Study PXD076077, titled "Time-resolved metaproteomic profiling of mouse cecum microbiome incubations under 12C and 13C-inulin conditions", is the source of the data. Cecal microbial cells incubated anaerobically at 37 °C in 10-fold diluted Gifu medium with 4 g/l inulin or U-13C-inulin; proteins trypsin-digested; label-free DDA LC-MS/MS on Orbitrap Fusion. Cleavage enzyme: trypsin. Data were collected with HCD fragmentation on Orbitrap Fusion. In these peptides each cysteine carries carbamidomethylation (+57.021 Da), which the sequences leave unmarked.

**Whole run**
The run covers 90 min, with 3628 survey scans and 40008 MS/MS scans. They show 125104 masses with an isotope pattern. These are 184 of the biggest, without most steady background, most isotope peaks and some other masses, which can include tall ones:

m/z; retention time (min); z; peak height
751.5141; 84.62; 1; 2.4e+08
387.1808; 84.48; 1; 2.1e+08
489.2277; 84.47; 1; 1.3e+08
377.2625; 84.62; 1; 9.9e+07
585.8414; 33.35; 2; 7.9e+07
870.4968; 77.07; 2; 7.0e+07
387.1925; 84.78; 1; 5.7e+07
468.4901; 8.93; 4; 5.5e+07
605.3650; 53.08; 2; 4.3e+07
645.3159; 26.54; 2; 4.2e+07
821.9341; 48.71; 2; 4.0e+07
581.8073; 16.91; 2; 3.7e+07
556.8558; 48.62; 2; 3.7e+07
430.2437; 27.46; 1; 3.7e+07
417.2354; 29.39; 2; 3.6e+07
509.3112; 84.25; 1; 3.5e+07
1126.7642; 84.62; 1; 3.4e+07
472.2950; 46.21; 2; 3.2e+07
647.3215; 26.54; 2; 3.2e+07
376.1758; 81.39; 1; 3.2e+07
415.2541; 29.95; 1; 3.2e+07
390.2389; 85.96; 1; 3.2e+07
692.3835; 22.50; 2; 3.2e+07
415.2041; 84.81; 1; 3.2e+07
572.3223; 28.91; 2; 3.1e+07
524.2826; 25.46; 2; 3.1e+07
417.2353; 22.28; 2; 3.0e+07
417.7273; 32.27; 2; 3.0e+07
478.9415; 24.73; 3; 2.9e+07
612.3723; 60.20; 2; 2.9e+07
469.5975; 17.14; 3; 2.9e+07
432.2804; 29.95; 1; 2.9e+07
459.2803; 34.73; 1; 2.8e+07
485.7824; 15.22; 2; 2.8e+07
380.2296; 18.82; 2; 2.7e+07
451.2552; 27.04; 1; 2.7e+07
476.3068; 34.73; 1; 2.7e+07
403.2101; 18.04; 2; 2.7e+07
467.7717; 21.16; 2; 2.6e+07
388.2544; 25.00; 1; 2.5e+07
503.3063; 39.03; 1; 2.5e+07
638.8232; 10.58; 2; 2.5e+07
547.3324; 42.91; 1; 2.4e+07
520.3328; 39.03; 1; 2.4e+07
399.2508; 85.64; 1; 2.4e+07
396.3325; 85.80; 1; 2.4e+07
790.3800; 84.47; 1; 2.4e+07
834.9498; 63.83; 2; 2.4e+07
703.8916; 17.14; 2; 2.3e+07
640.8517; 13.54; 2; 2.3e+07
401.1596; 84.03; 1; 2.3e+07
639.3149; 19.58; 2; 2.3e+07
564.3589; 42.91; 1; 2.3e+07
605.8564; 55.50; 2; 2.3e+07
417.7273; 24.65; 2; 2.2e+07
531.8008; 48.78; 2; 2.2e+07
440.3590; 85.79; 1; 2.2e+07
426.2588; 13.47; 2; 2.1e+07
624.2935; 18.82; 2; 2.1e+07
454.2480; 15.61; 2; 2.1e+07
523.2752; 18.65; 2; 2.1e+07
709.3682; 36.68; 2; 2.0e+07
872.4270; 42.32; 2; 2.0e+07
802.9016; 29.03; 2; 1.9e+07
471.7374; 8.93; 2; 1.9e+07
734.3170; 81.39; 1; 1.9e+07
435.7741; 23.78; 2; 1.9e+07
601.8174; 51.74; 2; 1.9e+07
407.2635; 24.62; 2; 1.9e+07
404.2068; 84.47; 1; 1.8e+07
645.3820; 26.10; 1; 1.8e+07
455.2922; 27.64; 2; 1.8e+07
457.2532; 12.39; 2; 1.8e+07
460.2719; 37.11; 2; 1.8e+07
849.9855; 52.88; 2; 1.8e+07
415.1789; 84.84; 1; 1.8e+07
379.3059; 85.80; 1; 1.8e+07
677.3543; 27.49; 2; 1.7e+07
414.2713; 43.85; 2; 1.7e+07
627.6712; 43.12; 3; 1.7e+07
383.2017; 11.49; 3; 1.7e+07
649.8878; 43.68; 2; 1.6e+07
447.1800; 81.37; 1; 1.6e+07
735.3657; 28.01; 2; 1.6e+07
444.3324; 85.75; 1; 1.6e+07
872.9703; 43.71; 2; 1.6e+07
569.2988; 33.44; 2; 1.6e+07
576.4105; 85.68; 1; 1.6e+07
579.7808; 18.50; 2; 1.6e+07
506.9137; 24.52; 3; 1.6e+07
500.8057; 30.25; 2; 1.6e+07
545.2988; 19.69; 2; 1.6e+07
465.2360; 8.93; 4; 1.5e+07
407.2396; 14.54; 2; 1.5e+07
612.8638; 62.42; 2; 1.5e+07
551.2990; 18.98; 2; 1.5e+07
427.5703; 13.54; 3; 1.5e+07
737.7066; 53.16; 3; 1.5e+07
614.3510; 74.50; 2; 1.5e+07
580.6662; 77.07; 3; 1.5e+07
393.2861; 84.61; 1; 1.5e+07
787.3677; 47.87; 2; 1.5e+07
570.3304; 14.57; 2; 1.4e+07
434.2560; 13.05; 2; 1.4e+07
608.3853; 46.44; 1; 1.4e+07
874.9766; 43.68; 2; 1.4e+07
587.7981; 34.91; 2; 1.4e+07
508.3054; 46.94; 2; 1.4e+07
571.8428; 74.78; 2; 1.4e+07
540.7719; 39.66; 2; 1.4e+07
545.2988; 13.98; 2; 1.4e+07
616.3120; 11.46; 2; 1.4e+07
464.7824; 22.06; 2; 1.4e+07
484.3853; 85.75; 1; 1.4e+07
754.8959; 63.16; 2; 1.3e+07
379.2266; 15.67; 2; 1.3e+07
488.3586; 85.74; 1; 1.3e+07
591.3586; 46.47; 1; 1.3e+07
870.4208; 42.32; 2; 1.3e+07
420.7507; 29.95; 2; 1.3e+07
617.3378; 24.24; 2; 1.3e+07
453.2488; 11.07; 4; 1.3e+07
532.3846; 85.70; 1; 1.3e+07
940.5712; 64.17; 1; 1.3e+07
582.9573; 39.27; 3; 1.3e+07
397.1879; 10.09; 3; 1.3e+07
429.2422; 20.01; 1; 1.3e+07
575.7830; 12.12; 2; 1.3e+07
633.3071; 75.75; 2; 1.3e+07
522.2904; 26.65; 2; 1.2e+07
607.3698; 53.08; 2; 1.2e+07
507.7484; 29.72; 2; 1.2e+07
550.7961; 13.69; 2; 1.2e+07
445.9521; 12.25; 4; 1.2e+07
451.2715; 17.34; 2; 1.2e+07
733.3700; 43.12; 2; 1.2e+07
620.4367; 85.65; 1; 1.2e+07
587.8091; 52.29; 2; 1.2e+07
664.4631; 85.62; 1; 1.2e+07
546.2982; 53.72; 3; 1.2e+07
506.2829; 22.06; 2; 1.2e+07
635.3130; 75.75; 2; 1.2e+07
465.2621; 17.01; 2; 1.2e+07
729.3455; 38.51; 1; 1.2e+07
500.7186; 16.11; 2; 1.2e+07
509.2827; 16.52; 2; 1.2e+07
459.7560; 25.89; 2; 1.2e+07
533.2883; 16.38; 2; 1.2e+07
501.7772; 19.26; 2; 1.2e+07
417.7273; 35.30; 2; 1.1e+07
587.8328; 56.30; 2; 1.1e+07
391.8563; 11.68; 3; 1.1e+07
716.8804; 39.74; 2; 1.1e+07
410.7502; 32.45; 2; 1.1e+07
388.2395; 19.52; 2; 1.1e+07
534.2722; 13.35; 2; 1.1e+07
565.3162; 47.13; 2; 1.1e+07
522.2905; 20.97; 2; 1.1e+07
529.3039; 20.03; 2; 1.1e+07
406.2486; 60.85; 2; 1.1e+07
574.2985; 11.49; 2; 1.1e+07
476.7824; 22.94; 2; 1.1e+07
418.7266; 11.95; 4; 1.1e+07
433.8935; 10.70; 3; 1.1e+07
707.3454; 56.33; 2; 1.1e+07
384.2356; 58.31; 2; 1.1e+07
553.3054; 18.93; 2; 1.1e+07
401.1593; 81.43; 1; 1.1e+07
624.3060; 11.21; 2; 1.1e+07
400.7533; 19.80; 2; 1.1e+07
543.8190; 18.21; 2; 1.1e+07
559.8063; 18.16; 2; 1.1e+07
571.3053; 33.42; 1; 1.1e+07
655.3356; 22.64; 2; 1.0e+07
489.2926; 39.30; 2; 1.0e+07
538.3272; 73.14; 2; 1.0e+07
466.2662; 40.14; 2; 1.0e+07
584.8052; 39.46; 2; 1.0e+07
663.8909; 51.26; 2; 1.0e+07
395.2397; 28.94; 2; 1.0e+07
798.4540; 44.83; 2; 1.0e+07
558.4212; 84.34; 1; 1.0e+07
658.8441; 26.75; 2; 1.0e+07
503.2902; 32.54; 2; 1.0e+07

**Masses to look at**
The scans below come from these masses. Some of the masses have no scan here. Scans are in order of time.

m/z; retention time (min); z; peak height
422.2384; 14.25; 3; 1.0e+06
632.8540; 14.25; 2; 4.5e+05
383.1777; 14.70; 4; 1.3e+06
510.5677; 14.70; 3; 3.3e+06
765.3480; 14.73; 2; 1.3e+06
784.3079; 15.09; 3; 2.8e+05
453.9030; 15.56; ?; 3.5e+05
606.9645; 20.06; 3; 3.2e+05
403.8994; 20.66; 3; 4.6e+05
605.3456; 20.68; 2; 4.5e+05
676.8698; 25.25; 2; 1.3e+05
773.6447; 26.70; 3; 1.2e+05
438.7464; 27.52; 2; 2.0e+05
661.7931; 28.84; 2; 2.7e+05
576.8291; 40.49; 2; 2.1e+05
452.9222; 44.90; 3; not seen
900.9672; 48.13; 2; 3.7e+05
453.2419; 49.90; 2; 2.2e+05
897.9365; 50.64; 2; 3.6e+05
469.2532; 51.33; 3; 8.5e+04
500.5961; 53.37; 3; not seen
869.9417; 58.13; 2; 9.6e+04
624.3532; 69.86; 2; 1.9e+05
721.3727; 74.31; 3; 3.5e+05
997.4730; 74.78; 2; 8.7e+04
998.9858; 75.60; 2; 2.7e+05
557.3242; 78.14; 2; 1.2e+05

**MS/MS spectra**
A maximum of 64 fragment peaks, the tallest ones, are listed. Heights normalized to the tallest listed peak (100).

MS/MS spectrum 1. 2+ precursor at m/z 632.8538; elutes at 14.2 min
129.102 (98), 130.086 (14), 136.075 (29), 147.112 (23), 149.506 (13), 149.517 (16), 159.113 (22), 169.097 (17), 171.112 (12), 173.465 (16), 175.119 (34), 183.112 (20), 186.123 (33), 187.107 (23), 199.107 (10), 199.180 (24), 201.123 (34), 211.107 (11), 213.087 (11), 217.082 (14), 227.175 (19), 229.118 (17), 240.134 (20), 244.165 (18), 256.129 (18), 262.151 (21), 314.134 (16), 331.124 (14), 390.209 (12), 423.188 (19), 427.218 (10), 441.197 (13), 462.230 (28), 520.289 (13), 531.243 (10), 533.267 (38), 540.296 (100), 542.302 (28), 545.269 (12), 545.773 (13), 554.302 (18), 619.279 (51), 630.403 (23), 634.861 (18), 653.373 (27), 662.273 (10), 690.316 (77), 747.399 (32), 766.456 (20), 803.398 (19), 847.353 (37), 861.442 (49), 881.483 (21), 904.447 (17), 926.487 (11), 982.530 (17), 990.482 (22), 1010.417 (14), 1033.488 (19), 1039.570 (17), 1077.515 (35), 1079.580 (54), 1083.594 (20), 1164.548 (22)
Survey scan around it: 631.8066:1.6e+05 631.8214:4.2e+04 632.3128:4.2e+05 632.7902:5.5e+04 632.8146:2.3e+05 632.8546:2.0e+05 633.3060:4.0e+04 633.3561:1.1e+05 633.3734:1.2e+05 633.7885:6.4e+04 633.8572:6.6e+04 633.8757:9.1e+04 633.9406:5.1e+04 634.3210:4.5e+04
Interpreted peaks: 540.296 -> y9(2+), 1079.580 -> y9, 175.119 -> y1, 186.123 -> b2, 653.373 -> y5, 881.483 -> y7, 766.456 -> y6, 554.302 -> y4, 169.097 -> b2-NH3, 982.530 -> y8, 314.134 -> internal-PTD, 427.218 -> internal-PTDI
Call: GKPTDIVLHER
Certainty: very high, 99%
Other contenders: -

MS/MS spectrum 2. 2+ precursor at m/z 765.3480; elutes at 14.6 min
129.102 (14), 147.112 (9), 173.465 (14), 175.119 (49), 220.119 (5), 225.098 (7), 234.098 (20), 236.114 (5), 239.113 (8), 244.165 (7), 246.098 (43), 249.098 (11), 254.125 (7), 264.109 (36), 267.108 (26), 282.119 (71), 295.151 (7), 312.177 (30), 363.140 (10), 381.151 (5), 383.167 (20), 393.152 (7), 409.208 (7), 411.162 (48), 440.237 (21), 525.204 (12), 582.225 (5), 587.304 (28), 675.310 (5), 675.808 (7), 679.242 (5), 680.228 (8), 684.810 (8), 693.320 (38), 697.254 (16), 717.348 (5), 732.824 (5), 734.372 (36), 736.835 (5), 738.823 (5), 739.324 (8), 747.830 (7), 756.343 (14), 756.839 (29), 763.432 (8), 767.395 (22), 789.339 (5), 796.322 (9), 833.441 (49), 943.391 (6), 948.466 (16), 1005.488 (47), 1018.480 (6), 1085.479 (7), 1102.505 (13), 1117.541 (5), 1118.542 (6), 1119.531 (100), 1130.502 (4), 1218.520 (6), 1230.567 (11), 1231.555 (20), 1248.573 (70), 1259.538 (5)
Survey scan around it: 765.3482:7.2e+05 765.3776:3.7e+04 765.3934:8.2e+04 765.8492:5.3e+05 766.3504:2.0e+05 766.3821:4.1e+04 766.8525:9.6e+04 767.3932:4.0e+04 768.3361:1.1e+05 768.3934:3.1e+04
Interpreted peaks: 1119.531 -> y9, 282.119 -> b3, 1248.573 -> y10, 175.119 -> y1, 833.441 -> y6, 411.162 -> b4, 1005.488 -> y8, 693.320 -> y11(2+), 264.109 -> b3-H2O, 734.372 -> y5, 312.177 -> y2, 756.839 -> precursor-NH3(2+), 587.304 -> y4, 267.108 -> internal-HE, 440.237 -> y3, 383.167 -> a4, 1231.555 -> y10-NH3, 697.254 -> b7, 948.466 -> y7, 756.343 -> precursor-H2O(2+), 1102.505 -> y9-NH3, 525.204 -> b5, 1230.567 -> y10-H2O, 249.098 -> internal-HE-H2O, 363.140 -> internal-HEN-H2O, 796.322 -> b8, 239.113 -> internal-HE-CO, 684.810 -> y11-NH3(2+), 680.228 -> b7-NH3, 254.125 -> a3, 225.098 -> internal-SH, 295.151 -> y2-NH3, 393.152 -> b4-H2O, 1218.520 -> b11, 943.391 -> b9, 717.348 -> y5-NH3, 582.225 -> b6, 679.242 -> b7-H2O, 381.151 -> internal-HEN, 736.835 -> y12(2+)
Call: GSHENGDVFFQHR
Certainty: very high, 99%
Other contenders: -

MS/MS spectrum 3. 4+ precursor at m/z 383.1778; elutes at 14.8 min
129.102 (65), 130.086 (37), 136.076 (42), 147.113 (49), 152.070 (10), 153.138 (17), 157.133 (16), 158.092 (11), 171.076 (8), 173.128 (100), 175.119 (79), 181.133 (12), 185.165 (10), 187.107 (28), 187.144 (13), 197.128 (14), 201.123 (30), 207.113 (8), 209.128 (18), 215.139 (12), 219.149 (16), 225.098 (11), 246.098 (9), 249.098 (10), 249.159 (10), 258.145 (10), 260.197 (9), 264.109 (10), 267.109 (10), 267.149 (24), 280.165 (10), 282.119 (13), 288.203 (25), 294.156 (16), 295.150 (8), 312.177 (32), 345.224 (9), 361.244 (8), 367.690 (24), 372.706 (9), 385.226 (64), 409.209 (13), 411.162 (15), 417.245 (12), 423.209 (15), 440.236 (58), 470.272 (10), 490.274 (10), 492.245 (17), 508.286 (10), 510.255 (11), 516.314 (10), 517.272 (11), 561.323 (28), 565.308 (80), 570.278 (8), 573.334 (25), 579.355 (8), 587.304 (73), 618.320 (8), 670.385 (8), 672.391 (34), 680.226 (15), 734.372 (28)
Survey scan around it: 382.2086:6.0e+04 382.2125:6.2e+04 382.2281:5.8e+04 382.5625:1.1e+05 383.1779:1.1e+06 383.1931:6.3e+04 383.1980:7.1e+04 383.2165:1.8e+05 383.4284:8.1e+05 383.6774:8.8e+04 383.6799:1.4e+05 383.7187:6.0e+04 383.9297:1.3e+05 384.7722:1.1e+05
Same neutral mass as scan 2, at another charge and at about the same time. Shared peaks include that scan's b3, b4, y1, y2, y3, y4 and y5.
Interpreted peaks: 175.119 -> y1, 587.304 -> y4, 440.236 -> y3, 312.177 -> y2, 734.372 -> y5, 367.690 -> y5(2+), 294.156 -> y4(2+), 423.209 -> y3-NH3, 680.226 -> b7-NH3, 411.162 -> b4, 282.119 -> b3, 158.092 -> y1-NH3, 264.109 -> b3-H2O, 570.278 -> y4-NH3, 295.150 -> y2-NH3
Call: GSHENGDVFFQHR
Certainty: very high, 99%
Other contenders: -

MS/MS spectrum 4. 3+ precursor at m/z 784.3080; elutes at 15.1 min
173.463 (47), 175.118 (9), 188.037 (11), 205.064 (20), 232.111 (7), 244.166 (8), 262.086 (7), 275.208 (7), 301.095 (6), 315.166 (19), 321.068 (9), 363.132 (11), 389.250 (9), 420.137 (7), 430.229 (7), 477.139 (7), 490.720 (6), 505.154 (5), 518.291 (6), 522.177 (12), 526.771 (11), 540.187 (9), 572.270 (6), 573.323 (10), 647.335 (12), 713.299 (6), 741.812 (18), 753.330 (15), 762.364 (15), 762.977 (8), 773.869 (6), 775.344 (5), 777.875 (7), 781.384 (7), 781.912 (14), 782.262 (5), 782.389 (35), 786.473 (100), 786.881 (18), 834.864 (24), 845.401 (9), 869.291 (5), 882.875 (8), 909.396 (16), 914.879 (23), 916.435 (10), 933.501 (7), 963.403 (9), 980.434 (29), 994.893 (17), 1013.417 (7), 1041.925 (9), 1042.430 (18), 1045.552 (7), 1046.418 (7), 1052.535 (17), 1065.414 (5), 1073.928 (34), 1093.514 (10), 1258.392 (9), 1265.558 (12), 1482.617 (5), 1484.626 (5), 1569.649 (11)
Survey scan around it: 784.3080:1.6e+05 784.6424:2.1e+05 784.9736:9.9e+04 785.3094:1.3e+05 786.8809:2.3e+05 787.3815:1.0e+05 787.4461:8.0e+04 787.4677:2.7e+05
Interpreted peaks: 1073.928 -> y19(2+), 980.434 -> y8, 834.864 -> y15(2+), 914.879 -> y16(2+), 205.064 -> b2, 315.166 -> y5-H2O(2+), 741.812 -> y13(2+), 1042.430 -> y19-CH4SO(2+) 13C, 994.893 -> y17(2+), 909.396 -> y7, 762.364 -> y6, 1265.558 -> y11, 647.335 -> y5, 1569.649 -> y14, 363.132 -> b4, 916.435 -> y8-CH4SO, 1093.514 -> y9, 389.250 -> y3, 963.403 -> y8-NH3, 321.068 -> internal-CC, 845.401 -> y7-CH4SO, 1041.925 -> y19-CH4SO(2+), 1258.392 -> b12, 762.977 -> precursor-CH4SO(3+), 882.875 -> y16-CH4SO(2+), 275.208 -> y2, 262.086 -> b3, 420.137 -> internal-CCV, 713.299 -> y12(2+), 518.291 -> y4, 490.720 -> y8(2+), 1482.617 -> y13, 1065.414 -> y19-NH3(2+), 869.291 -> b8, 782.262 -> b7, 505.154 -> b5-H2O
Call: GM[Oxidation]GTCCVSGCGDIAM[Oxidation]DEENKK
Certainty: very high, 99%
Other contenders: -

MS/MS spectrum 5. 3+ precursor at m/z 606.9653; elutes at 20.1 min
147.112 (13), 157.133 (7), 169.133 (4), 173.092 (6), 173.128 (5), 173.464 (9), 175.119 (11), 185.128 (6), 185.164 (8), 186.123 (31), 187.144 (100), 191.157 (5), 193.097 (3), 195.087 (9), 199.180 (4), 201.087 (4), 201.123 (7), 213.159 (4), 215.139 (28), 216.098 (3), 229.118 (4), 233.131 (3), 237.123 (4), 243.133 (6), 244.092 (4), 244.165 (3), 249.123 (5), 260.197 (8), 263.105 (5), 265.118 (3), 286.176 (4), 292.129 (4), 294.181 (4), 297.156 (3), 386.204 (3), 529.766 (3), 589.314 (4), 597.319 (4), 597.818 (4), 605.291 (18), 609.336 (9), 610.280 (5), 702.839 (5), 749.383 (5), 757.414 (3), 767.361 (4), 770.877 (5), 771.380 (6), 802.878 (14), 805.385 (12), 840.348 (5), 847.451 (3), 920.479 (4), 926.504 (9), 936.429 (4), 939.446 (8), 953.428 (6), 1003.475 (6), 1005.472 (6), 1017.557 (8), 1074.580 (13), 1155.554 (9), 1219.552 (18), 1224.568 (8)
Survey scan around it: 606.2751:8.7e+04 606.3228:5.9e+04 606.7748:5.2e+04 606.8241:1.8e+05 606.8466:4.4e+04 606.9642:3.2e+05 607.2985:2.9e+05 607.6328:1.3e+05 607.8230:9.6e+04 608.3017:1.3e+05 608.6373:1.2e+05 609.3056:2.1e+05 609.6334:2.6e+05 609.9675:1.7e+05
Interpreted peaks: 187.144 -> a2, 215.139 -> b2, 1219.552 -> y11, 802.878 -> y15(2+), 147.112 -> y1, 1155.554 -> y11-CH4SO, 260.197 -> y2, 771.380 -> y7-H2O, 770.877 -> y15-CH4SO(2+), 610.280 -> y11(2+), 702.839 -> y13(2+), 936.429 -> y8, 767.361 -> y14(2+), 589.314 -> y5, 286.176 -> b3, 386.204 -> internal-AEGK
Call: TIAEGKPADM[Oxidation]EAAEELK
Certainty: very high, 99%
Other contenders: -

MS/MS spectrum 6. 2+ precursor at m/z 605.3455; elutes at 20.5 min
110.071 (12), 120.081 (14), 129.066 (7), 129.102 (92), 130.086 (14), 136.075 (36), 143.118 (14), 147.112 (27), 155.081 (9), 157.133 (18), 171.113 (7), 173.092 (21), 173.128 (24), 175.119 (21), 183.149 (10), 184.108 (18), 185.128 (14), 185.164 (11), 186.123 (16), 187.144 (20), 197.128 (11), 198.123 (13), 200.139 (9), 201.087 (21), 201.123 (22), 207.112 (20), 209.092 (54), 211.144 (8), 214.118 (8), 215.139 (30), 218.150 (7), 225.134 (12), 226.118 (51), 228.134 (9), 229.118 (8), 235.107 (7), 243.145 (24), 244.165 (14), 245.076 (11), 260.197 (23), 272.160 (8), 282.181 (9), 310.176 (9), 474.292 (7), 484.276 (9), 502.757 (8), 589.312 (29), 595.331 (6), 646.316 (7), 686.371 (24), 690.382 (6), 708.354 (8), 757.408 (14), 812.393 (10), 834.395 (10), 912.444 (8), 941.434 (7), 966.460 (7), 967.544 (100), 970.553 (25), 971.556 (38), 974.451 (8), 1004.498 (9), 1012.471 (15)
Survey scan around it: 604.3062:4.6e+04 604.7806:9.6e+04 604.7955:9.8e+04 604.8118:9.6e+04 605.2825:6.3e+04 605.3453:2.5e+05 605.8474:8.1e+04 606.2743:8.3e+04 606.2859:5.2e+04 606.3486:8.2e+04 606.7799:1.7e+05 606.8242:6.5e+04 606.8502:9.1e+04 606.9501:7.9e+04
Interpreted peaks: 967.544 -> y9, 129.102 -> y1-H2O, 226.118 -> b2-NH3, 147.112 -> y1, 243.145 -> b2, 686.371 -> y6, 260.197 -> y2, 130.086 -> y1-NH3, 757.408 -> y7, 225.134 -> b2-H2O, 484.276 -> y9(2+), 282.181 -> internal-PLA, 474.292 -> y4
Call: NKPLAPDVDLK
Certainty: very high, 99%
Other contenders: -

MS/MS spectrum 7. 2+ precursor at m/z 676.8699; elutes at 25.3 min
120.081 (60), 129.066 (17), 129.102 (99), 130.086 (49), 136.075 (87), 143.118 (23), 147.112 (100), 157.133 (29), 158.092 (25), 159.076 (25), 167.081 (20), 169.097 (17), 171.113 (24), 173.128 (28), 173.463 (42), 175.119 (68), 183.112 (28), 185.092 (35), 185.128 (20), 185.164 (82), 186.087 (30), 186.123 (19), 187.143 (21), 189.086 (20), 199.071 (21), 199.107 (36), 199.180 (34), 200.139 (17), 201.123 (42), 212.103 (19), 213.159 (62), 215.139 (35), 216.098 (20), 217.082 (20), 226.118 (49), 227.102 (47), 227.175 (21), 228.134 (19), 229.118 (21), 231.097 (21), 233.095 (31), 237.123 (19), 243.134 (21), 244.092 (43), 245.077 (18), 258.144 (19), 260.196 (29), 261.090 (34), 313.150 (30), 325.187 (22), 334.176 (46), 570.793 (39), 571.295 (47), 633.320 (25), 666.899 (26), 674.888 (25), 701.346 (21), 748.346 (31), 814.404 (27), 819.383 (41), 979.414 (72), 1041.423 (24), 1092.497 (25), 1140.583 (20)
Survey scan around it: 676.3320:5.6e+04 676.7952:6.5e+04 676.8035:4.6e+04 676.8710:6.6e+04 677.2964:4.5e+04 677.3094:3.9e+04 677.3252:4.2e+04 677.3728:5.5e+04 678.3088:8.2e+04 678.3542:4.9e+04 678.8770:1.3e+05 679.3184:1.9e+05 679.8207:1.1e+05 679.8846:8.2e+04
Interpreted peaks: 147.112 -> y1, 129.102 -> y1-H2O, 185.164 -> a2, 213.159 -> b2, 130.086 -> y1-NH3, 571.295 -> y9(2+) 13C, 570.793 -> y9(2+), 1140.583 -> y9
Call: VLPEEWAQRPK
Certainty: low, 60%
Other contenders: -
Likely co-fragmented peptide: EMICADTVEER (2+, m/z 676.79): 175.119 -> y1, 261.090 -> b2, 633.320 -> y5, 748.346 -> y6, 819.383 -> y7, 979.414 -> y8, 1092.497 -> y9

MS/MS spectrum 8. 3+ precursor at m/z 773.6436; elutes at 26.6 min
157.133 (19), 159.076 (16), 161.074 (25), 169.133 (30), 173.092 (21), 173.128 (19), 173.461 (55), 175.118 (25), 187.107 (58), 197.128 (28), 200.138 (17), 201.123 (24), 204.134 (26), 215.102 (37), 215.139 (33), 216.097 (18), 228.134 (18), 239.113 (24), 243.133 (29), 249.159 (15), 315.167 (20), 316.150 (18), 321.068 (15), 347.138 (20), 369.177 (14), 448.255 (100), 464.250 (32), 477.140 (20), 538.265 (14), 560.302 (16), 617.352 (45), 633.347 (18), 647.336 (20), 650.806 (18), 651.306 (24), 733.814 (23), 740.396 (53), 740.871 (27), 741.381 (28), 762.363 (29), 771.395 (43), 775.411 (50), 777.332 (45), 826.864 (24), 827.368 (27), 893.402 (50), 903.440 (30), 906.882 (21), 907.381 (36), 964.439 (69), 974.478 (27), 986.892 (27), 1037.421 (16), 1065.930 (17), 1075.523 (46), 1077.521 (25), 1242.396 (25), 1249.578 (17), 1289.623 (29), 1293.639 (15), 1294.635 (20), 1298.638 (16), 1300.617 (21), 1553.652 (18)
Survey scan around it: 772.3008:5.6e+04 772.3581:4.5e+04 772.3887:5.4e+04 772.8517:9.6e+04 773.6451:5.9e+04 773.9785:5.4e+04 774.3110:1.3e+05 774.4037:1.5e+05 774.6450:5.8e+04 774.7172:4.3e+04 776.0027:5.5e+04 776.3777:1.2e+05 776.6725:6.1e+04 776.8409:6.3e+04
Interpreted peaks: 964.439 -> y8, 893.402 -> y7, 777.332 -> y14(2+), 907.381 -> y16(2+) 13C, 762.363 -> y6, 986.892 -> y17(2+), 827.368 -> y15(2+) 13C, 1077.521 -> y9, 1242.396 -> b12, 161.074 -> a2, 826.864 -> y15(2+), 733.814 -> y13(2+), 906.882 -> y16(2+), 647.336 -> y5, 347.138 -> b4, 315.167 -> y5-H2O(2+), 1553.652 -> y14, 1249.578 -> y11, 1065.930 -> y19(2+), 1037.421 -> y18(2+)
Call: GMGTCCVSGCGDIAMDEENKK
Certainty: very high, 99%
Other contenders: -

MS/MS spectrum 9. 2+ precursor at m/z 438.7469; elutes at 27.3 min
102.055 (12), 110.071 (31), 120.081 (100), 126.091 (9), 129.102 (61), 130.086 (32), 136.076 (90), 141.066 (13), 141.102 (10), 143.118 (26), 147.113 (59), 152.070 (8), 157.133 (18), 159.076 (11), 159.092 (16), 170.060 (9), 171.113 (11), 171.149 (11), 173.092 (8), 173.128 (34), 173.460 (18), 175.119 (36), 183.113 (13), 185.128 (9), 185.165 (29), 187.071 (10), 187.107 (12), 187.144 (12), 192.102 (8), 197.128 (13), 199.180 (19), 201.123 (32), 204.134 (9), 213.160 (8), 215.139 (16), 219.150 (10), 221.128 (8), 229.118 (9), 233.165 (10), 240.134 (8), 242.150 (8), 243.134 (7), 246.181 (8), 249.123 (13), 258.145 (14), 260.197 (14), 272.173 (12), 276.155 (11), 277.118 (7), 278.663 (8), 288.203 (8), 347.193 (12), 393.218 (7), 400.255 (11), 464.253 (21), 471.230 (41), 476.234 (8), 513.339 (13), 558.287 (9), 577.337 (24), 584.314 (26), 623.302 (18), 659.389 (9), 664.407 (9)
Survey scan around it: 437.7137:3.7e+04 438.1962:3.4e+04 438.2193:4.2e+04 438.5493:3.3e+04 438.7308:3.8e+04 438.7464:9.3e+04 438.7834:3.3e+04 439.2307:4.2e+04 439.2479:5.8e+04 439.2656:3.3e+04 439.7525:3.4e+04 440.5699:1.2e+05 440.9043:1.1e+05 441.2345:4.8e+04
Interpreted peaks: 129.102 -> y1-H2O, 147.113 -> y1, 130.086 -> y1-NH3, 577.337 -> y5, 464.253 -> y4, 513.339 -> y5-CH4SO, 400.255 -> y4-CH4SO, 159.076 -> a2, 187.071 -> b2, 246.181 -> y2, 393.218 -> y3
Call: ADILAM[Oxidation]VK
Certainty: high, 90%
Other contenders: -

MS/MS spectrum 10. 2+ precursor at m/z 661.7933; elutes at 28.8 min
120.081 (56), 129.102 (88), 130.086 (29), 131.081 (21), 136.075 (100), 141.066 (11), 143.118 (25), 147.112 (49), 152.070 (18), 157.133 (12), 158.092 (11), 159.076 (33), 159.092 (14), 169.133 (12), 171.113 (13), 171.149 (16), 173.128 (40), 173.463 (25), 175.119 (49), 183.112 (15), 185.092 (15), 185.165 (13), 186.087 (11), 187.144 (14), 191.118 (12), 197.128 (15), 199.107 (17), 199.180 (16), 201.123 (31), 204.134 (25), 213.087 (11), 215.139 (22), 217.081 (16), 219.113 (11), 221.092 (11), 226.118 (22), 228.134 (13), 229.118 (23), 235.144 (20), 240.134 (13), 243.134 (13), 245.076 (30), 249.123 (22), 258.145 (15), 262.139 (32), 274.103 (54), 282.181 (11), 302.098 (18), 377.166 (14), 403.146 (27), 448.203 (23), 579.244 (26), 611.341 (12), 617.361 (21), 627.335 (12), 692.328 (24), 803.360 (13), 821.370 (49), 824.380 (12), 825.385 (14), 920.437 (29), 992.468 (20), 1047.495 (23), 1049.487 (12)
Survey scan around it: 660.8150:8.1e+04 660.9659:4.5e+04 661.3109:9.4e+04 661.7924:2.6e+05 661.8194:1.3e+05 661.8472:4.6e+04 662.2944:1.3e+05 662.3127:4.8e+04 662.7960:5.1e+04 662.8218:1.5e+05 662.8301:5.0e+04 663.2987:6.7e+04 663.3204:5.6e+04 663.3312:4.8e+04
Interpreted peaks: 129.102 -> y1-H2O, 274.103 -> b3, 147.112 -> y1, 821.370 -> y7, 159.076 -> b2, 262.139 -> y2, 130.086 -> y1-NH3, 920.437 -> y8, 403.146 -> b4, 579.244 -> y5, 692.328 -> y6, 448.203 -> y4, 131.081 -> a2, 302.098 -> internal-GDE, 377.166 -> y3, 803.360 -> y7-H2O, 1049.487 -> y9, 141.066 -> b2-H2O
Call: TGDEVELMADDK
Certainty: very high, 99%
Other contenders: -

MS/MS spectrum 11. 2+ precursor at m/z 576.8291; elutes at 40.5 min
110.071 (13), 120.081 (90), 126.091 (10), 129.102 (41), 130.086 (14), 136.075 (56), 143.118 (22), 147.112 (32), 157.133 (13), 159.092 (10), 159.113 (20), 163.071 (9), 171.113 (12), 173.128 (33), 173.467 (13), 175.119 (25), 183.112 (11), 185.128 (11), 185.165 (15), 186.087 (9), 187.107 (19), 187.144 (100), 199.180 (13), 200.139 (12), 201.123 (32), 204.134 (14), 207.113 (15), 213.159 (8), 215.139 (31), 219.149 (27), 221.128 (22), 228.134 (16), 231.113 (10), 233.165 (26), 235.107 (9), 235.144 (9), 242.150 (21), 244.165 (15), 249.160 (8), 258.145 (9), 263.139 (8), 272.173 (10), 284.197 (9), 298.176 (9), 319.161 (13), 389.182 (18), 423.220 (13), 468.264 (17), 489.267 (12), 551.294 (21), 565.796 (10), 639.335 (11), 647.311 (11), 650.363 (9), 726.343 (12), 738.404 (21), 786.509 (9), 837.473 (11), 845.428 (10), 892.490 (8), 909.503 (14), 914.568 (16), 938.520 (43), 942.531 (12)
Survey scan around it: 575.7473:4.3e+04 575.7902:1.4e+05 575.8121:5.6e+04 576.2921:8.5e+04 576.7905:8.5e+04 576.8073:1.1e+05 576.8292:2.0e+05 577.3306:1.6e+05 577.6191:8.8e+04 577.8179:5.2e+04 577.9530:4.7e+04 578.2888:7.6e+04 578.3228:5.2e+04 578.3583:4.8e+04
Interpreted peaks: 187.144 -> a2, 136.075 -> Imm-Y, 938.520 -> y8, 129.102 -> y1-H2O, 147.112 -> y1, 215.139 -> b2, 738.404 -> y6, 130.086 -> y1-NH3, 639.335 -> y5, 837.473 -> y7, 298.176 -> b3-H2O
Call: TITVVIDTYK
Certainty: very high, 99%
Other contenders: -

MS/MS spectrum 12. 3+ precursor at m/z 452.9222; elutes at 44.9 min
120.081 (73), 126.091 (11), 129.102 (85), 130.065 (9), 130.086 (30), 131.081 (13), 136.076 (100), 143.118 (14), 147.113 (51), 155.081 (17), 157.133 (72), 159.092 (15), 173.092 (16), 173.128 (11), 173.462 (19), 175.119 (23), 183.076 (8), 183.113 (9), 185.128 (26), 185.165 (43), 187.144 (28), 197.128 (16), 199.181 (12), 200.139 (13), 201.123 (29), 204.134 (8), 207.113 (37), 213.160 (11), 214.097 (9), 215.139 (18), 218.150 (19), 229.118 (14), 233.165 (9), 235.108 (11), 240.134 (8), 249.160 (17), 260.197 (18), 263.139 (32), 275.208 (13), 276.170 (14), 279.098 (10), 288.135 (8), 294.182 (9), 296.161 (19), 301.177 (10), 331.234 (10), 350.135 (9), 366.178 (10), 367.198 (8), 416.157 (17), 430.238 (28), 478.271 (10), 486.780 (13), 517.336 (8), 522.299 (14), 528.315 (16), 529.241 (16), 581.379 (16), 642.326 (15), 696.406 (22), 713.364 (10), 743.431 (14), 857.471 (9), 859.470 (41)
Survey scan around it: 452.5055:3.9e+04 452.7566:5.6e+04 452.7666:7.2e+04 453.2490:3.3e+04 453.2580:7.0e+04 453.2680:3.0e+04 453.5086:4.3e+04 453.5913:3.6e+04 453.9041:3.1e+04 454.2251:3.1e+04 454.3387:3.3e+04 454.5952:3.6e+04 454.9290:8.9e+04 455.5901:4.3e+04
Interpreted peaks: 136.076 -> Imm-Y, 129.102 -> y1-H2O, 147.113 -> y1, 859.470 -> y7, 130.086 -> y1-NH3, 201.123 -> y2-NH3, 430.238 -> y7(2+), 696.406 -> y6, 218.150 -> y2, 296.161 -> b3-H2O, 416.157 -> internal-YDH, 529.241 -> internal-IYDH, 581.379 -> y5, 173.092 -> a2, 522.299 -> y9(2+), 486.780 -> y8(2+), 200.139 -> y2-H2O, 331.234 -> y3, 478.271 -> y8-NH3(2+), 366.178 -> internal-DHI, 183.076 -> b2-H2O, 367.198 -> b4-H2O
Call: EALAIYDHIIAK
Certainty: very high, 99%
Other contenders: -

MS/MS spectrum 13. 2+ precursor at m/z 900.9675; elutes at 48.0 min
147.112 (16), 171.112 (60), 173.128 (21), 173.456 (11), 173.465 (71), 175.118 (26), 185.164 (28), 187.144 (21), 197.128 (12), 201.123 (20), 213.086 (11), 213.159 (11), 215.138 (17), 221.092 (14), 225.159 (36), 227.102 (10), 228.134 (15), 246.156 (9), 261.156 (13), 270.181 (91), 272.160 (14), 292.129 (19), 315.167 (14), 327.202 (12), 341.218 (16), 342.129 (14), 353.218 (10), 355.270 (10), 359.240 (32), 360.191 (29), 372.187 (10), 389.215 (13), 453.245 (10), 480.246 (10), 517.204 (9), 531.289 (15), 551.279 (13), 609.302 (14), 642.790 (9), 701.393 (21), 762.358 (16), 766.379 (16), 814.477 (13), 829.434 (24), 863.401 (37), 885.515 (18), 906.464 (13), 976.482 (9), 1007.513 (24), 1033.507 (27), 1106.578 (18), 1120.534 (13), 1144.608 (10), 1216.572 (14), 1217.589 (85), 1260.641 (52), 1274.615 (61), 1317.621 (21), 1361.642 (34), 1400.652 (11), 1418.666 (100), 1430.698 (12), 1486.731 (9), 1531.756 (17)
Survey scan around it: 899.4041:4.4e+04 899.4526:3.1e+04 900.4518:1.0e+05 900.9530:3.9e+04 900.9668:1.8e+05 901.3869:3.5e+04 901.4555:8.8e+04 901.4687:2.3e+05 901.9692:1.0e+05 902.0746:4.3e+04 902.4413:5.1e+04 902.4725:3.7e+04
Interpreted peaks: 1418.666 -> y15, 270.181 -> b3, 1217.589 -> y12, 1274.615 -> y13, 171.112 -> b2, 863.401 -> y8, 1361.642 -> y14, 359.240 -> y3, 185.164 -> internal-VI-CO, 1033.507 -> y10, 175.118 -> y1, 1531.756 -> y16, 762.358 -> y7, 766.379 -> y16(2+), 341.218 -> internal-AVIG, 531.289 -> y5, 315.167 -> internal-IGSG, 609.302 -> y12(2+), 1120.534 -> y11, 213.159 -> internal-VI, 1400.652 -> y15-H2O, 246.156 -> y2, 976.482 -> y9
Call: VAVIGSGPSGLTCAGDLAR
Certainty: very high, 99%
Other contenders: -
Likely co-fragmented peptide: TIGVLTSGGDAPGMNAAIR (2+, m/z 900.97): 215.138 -> b2, 272.160 -> b3, 829.434 -> y8, 1216.572 -> y13, 1317.621 -> y14, 1430.698 -> y15

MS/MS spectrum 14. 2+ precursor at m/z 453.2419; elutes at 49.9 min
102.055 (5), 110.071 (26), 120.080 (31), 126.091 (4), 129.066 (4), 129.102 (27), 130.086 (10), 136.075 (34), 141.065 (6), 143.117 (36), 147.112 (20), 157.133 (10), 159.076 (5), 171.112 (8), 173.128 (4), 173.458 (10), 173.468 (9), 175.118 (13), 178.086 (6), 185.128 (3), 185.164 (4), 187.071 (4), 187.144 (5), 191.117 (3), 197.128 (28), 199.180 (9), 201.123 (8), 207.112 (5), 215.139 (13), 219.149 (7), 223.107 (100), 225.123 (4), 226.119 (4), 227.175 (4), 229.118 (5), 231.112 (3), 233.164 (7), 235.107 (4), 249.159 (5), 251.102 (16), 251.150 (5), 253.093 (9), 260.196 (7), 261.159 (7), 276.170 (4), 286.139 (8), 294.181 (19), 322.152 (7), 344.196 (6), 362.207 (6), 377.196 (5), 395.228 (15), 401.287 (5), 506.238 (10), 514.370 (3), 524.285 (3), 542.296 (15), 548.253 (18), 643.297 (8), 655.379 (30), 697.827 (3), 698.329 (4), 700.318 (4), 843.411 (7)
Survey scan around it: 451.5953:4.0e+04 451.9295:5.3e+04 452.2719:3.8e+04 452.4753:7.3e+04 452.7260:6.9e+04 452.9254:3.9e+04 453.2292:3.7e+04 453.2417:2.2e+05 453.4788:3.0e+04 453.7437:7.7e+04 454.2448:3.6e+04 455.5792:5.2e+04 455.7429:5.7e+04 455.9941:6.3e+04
Interpreted peaks: 223.107 -> a2, 136.075 -> Imm-Y, 120.080 -> Imm-F, 655.379 -> y5, 129.102 -> y1-H2O, 147.112 -> y1, 294.181 -> y2, 251.102 -> b2, 542.296 -> y4, 395.228 -> y3, 130.086 -> y1-NH3, 233.164 -> internal-LF-CO, 261.159 -> internal-LF, 362.207 -> internal-LFT, 344.196 -> internal-LFT-H2O, 276.170 -> y2-H2O, 524.285 -> y4-H2O
Call: SYLFTFK
Certainty: very high, 99%
Other contenders: -

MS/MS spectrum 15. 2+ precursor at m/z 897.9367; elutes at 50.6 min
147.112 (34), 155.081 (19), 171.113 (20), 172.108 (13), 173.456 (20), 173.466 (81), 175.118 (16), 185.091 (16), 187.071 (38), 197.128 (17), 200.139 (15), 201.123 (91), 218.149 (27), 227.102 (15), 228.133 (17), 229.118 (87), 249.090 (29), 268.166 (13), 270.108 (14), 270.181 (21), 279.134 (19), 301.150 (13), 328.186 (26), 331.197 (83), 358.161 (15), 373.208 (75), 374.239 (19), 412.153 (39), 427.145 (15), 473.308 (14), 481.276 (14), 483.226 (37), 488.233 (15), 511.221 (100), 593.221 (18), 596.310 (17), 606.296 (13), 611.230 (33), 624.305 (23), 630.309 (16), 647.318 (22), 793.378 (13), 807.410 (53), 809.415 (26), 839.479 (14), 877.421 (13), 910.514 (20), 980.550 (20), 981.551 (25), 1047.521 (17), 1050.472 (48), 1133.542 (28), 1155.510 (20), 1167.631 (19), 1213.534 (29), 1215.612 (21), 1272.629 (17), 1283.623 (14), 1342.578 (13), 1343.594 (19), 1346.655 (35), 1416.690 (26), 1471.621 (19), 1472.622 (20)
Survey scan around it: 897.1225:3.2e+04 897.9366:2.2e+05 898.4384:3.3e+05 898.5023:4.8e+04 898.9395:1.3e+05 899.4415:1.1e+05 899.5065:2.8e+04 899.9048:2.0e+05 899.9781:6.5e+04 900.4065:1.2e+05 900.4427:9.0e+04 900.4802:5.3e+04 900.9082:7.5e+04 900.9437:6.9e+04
Interpreted peaks: 201.123 -> y2-NH3, 147.112 -> y1, 611.230 -> b6-H2O, 218.149 -> y2, 980.550 -> y10, 374.239 -> y4, 200.139 -> y2-H2O, 427.145 -> b4, 473.308 -> y5, 270.108 -> a3
Call: [Gln->pyro-Glu]-QEGETTWAAEHVVGVAK
Certainty: high, 90%
Other contenders: -

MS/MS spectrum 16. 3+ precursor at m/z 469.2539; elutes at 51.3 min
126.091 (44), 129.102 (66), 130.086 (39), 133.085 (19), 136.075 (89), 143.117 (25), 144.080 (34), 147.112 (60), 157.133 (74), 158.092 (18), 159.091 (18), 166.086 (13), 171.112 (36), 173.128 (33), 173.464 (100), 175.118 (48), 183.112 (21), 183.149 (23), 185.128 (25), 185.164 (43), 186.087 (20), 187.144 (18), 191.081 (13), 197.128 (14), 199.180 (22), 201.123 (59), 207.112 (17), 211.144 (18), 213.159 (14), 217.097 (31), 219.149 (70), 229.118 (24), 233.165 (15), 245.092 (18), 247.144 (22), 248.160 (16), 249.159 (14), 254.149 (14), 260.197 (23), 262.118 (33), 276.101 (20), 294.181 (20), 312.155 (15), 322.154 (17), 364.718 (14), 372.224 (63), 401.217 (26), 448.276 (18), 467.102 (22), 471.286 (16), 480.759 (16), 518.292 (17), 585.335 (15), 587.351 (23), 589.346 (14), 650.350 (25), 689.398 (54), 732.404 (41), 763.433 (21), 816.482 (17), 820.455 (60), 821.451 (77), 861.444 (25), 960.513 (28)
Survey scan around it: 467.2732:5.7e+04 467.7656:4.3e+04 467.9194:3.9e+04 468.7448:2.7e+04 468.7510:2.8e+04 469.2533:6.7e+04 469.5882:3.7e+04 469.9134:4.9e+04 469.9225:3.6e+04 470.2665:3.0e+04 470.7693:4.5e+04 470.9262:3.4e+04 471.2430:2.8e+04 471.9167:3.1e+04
Interpreted peaks: 129.102 -> y1-H2O, 147.112 -> y1, 732.404 -> y6, 130.086 -> y1-NH3, 262.118 -> b2, 960.513 -> y8, 861.444 -> y7, 448.276 -> y4, 245.092 -> b2-NH3, 480.759 -> y8(2+), 248.160 -> y2, 585.335 -> y5
Call: FNAIVEFHSLTK
Certainty: very high, 99%
Other contenders: -

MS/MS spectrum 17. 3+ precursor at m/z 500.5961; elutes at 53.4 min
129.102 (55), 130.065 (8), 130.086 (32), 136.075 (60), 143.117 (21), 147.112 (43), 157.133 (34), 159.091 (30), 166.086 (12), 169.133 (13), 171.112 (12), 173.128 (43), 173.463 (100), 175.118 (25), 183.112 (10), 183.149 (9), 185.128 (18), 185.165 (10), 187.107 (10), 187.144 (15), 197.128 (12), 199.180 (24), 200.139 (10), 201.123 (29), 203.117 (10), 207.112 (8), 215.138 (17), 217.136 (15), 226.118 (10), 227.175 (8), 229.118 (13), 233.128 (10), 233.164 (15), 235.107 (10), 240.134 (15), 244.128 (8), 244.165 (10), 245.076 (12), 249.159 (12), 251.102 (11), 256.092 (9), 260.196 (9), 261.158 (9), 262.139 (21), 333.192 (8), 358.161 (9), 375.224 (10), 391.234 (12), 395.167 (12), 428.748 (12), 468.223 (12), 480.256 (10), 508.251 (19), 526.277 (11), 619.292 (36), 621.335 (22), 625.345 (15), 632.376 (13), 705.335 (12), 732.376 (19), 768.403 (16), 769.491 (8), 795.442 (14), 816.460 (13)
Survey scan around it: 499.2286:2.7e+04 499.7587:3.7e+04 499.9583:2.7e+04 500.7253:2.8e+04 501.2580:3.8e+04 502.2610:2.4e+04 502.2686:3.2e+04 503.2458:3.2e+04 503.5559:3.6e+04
Interpreted peaks: 129.102 -> y1-H2O, 147.112 -> y1, 619.292 -> y5, 130.086 -> y1-NH3, 621.335 -> b6, 262.139 -> y2, 732.376 -> y6, 508.251 -> b5, 768.403 -> b7, 395.167 -> b4, 375.224 -> y3, 480.256 -> a5, 358.161 -> internal-IDE, 244.128 -> y2-H2O
Call: AEHGIIFIDEIDK
Certainty: very high, 99%
Other contenders: -

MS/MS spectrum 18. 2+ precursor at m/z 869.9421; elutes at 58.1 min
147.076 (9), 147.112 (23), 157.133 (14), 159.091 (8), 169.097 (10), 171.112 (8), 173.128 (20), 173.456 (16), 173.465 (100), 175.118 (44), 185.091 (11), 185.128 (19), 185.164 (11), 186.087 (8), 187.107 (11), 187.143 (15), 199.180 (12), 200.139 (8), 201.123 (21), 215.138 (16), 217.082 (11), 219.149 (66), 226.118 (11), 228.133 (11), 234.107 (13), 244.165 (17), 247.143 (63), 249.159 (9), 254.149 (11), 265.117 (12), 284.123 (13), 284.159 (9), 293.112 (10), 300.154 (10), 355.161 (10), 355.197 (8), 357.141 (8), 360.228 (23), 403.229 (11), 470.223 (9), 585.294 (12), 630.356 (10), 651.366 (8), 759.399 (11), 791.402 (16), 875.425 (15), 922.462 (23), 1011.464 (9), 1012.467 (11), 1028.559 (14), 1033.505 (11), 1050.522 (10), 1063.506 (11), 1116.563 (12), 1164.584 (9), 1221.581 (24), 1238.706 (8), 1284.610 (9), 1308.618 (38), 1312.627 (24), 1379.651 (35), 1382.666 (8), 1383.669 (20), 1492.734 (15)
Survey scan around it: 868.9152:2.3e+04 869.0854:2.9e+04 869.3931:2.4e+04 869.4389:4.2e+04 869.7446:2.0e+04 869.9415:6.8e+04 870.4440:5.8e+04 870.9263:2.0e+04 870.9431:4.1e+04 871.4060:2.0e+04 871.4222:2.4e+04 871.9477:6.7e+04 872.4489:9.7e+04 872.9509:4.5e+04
Interpreted peaks: 219.149 -> a2, 247.143 -> b2, 175.118 -> y1, 1308.618 -> y11, 1379.651 -> y12, 1221.581 -> y10, 360.228 -> b3, 922.462 -> y7, 1492.734 -> y13, 403.229 -> y3, 759.399 -> y6, 1050.522 -> y8, 630.356 -> y5
Call: FVIASGNQYENILDR
Certainty: very high, 99%
Other contenders: -

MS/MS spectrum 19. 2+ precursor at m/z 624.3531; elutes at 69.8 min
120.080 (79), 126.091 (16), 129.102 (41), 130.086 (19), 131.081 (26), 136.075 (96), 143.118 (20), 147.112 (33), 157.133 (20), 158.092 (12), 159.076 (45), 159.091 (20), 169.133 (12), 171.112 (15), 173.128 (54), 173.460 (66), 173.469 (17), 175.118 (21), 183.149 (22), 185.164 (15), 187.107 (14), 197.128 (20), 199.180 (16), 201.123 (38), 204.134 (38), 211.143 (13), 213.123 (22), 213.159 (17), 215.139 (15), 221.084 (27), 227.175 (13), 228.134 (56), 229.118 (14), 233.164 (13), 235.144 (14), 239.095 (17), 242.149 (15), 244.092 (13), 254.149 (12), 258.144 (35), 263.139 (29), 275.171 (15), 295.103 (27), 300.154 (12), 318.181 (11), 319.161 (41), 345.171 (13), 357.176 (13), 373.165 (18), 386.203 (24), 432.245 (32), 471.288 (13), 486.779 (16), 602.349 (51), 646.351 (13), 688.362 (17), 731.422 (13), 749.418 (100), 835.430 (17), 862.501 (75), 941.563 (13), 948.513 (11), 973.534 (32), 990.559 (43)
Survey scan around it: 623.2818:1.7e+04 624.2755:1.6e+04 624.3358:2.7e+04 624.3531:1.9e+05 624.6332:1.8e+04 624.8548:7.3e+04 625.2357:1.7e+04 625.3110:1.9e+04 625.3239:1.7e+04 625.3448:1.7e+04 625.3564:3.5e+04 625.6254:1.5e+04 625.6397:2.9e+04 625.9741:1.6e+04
Interpreted peaks: 749.418 -> y7, 120.080 -> Imm-F, 862.501 -> y8, 228.134 -> internal-VQ, 602.349 -> y6, 159.076 -> b2, 990.559 -> y9, 129.102 -> y1-H2O, 319.161 -> y3, 204.134 -> y2, 201.123 -> internal-LD-CO, 258.144 -> b3, 147.112 -> y1, 432.245 -> y4, 973.534 -> y9-NH3, 131.081 -> a2, 386.203 -> b4, 143.118 -> internal-AV-CO, 130.086 -> y1-NH3, 199.180 -> internal-IL-CO, 486.779 -> y9-H2O(2+), 242.149 -> internal-QL, 171.112 -> internal-AV, 229.118 -> internal-LD, 187.107 -> y2-NH3, 227.175 -> internal-IL, 646.351 -> b6, 318.181 -> internal-LFG
Call: SAVQLFGILDGK
Certainty: very high, 99%
Other contenders: -

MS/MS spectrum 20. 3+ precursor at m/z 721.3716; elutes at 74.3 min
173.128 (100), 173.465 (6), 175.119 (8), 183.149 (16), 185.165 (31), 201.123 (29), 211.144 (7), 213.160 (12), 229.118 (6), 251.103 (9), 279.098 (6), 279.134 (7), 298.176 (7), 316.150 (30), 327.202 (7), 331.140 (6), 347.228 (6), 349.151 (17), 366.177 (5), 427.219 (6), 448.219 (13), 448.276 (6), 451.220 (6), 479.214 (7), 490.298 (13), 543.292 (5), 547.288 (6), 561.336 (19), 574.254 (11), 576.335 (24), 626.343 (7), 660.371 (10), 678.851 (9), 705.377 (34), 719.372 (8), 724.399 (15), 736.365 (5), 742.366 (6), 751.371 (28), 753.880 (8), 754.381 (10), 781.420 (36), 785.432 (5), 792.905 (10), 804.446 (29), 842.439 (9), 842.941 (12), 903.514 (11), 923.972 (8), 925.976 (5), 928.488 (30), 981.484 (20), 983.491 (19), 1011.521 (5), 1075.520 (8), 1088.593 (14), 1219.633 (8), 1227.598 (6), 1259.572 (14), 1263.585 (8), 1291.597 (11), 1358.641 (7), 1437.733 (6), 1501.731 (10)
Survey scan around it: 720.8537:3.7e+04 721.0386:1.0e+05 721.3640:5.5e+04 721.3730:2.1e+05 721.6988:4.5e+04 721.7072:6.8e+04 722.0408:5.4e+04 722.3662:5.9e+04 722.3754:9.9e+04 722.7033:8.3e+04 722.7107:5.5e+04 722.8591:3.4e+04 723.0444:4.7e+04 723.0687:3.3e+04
Interpreted peaks: 173.128 -> a2, 705.377 -> y7, 185.165 -> internal-VL-CO, 316.150 -> b3, 201.123 -> b2, 804.446 -> y8, 576.335 -> y6, 981.484 -> y18(2+), 1259.572 -> b11, 1088.593 -> y11, 213.160 -> internal-VL, 842.941 -> y16(2+) 13C, 903.514 -> y9, 792.905 -> y15(2+), 842.439 -> y16(2+), 678.851 -> y13(2+), 251.103 -> internal-DY-CO, 923.972 -> y17(2+), 1219.633 -> y12, 327.202 -> internal-QVV, 1358.641 -> b12, 479.214 -> b4, 448.276 -> y4, 347.228 -> y3, 279.098 -> internal-DY, 451.220 -> a4, 229.118 -> internal-LD, 366.177 -> internal-LDH, 736.365 -> y14(2+)
Call: SLDYVLDHMGQVVEGATTVK
Certainty: high, 90%
Other contenders: -

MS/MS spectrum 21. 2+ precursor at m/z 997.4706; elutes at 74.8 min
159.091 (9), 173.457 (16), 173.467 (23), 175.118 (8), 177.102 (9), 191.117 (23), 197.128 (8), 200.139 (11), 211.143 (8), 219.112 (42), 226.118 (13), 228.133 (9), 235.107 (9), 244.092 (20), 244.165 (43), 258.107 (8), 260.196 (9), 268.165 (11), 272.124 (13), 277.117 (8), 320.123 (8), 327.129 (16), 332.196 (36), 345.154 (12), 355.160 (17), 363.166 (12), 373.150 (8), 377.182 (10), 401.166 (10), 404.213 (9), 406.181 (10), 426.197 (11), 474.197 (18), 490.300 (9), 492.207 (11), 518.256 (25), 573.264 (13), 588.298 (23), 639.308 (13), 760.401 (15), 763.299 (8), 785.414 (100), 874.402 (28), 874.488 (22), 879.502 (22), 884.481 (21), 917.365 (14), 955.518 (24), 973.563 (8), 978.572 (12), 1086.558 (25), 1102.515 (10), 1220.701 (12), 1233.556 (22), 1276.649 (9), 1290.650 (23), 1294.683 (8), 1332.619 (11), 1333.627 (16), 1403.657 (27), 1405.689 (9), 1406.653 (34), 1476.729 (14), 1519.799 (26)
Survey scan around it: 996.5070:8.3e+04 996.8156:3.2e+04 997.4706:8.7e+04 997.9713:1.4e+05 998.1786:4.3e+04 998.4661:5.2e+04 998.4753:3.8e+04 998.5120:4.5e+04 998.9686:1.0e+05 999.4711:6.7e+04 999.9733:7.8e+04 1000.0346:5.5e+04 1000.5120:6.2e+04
Interpreted peaks: 874.402 -> y7, 1403.657 -> b13, 1233.556 -> y10, 474.197 -> b5-H2O, 1333.627 -> y11 13C, 573.264 -> b6-H2O, 492.207 -> b5, 1332.619 -> y11, 1102.515 -> y9, 159.091 -> Imm-W, 258.107 -> b3, 175.118 -> y1
Call: GAEFSVAVMEVPWEEASR
Certainty: high, 90%
Other contenders: -

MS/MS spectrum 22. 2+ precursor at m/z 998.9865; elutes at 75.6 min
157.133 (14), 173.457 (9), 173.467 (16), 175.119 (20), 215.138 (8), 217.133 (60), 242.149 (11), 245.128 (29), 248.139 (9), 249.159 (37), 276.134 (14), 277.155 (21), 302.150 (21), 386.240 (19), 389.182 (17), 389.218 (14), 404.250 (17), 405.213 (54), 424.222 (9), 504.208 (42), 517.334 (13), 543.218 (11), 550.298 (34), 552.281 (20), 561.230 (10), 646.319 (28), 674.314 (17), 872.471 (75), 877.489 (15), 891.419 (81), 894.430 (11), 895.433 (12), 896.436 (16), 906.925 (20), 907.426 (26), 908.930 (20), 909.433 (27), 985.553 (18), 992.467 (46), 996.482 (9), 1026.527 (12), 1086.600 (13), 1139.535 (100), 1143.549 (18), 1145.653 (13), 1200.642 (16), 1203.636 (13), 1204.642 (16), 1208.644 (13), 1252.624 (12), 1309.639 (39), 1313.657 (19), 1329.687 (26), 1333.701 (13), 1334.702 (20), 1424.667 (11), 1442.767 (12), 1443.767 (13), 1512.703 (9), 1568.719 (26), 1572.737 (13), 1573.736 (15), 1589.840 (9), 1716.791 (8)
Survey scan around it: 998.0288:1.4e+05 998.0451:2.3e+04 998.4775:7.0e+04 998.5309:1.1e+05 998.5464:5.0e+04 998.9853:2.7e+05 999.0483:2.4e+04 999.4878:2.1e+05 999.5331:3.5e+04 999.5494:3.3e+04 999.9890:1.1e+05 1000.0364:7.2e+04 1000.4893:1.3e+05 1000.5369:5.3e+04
Interpreted peaks: 1139.535 -> y9, 891.419 -> y7, 992.467 -> y8, 504.208 -> internal-PFGSD, 1309.639 -> y11, 550.298 -> y4, 646.319 -> y11-H2O(2+), 907.426 -> y16(2+) 13C, 1568.719 -> y14, 302.150 -> internal-PFG, 175.119 -> y1, 906.925 -> y16(2+), 389.182 -> internal-PFGS, 157.133 -> a2, 1252.624 -> y10, 1424.667 -> y12, 561.230 -> internal-PFGSDG
Call: AIPFGSDGIFTPEDFVER
Certainty: very high, 99%
Other contenders: -
Likely co-fragmented peptide: YLQFIENTLPEELSGIK (2+, m/z 997.53): 277.155 -> b2, 404.250 -> y4, 405.213 -> b3, 517.334 -> y5, 552.281 -> b4, 872.471 -> y8, 985.553 -> y9, 1086.600 -> y10, 1200.642 -> y11, 1329.687 -> y12, 1442.767 -> y13, 1589.840 -> y14

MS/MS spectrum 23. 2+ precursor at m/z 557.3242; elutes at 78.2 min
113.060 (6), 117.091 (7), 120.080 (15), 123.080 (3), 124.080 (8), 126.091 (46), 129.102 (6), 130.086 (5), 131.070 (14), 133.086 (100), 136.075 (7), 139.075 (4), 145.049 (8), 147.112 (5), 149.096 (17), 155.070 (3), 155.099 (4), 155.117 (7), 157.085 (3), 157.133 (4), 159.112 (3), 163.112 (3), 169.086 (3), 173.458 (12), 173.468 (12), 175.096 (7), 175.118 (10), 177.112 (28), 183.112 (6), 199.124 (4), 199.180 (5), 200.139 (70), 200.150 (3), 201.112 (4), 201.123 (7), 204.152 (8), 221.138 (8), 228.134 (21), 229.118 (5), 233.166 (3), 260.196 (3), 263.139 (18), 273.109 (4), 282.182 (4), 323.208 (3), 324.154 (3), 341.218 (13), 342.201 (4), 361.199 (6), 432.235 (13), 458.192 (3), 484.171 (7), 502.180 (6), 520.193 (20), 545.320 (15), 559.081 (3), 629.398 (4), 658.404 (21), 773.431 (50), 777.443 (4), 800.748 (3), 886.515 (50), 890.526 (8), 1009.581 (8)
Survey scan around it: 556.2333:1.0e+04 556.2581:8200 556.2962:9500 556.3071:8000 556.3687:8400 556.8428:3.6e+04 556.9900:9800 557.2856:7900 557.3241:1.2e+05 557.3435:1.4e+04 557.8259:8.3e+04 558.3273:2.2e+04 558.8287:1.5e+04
Interpreted peaks: 200.139 -> a2, 886.515 -> y7, 773.431 -> y6, 228.134 -> b2, 658.404 -> y5, 545.320 -> y4, 432.235 -> y3, 341.218 -> b3, 175.118 -> y1, 361.199 -> y2, 342.201 -> internal-LLD, 323.208 -> b3-H2O
Call: NLLDLLAWR
Certainty: very high, 99%
Other contenders: -

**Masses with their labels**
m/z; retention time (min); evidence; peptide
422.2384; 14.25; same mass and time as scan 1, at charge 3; GKPTDIVLHER
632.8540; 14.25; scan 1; GKPTDIVLHER
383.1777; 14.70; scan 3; GSHENGDVFFQHR
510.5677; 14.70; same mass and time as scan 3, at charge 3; GSHENGDVFFQHR
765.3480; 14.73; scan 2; GSHENGDVFFQHR
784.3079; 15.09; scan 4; GM[Oxidation]GTCCVSGCGDIAM[Oxidation]DEENKK
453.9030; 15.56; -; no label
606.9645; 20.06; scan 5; TIAEGKPADM[Oxidation]EAAEELK
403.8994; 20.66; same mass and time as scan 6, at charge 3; NKPLAPDVDLK
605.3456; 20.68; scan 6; NKPLAPDVDLK
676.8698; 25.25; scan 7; VLPEEWAQRPK (uncertain)
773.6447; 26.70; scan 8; GMGTCCVSGCGDIAMDEENKK
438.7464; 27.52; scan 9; ADILAM[Oxidation]VK
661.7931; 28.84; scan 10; TGDEVELMADDK
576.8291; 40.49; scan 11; TITVVIDTYK
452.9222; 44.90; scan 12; EALAIYDHIIAK
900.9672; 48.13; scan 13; VAVIGSGPSGLTCAGDLAR
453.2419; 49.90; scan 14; SYLFTFK
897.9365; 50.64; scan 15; [Gln->pyro-Glu]-QEGETTWAAEHVVGVAK
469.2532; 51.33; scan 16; FNAIVEFHSLTK
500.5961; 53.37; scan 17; AEHGIIFIDEIDK
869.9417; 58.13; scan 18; FVIASGNQYENILDR
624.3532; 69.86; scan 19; SAVQLFGILDGK
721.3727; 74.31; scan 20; SLDYVLDHMGQVVEGATTVK
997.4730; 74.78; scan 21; GAEFSVAVMEVPWEEASR
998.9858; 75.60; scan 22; AIPFGSDGIFTPEDFVER
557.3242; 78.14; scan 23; NLLDLLAWR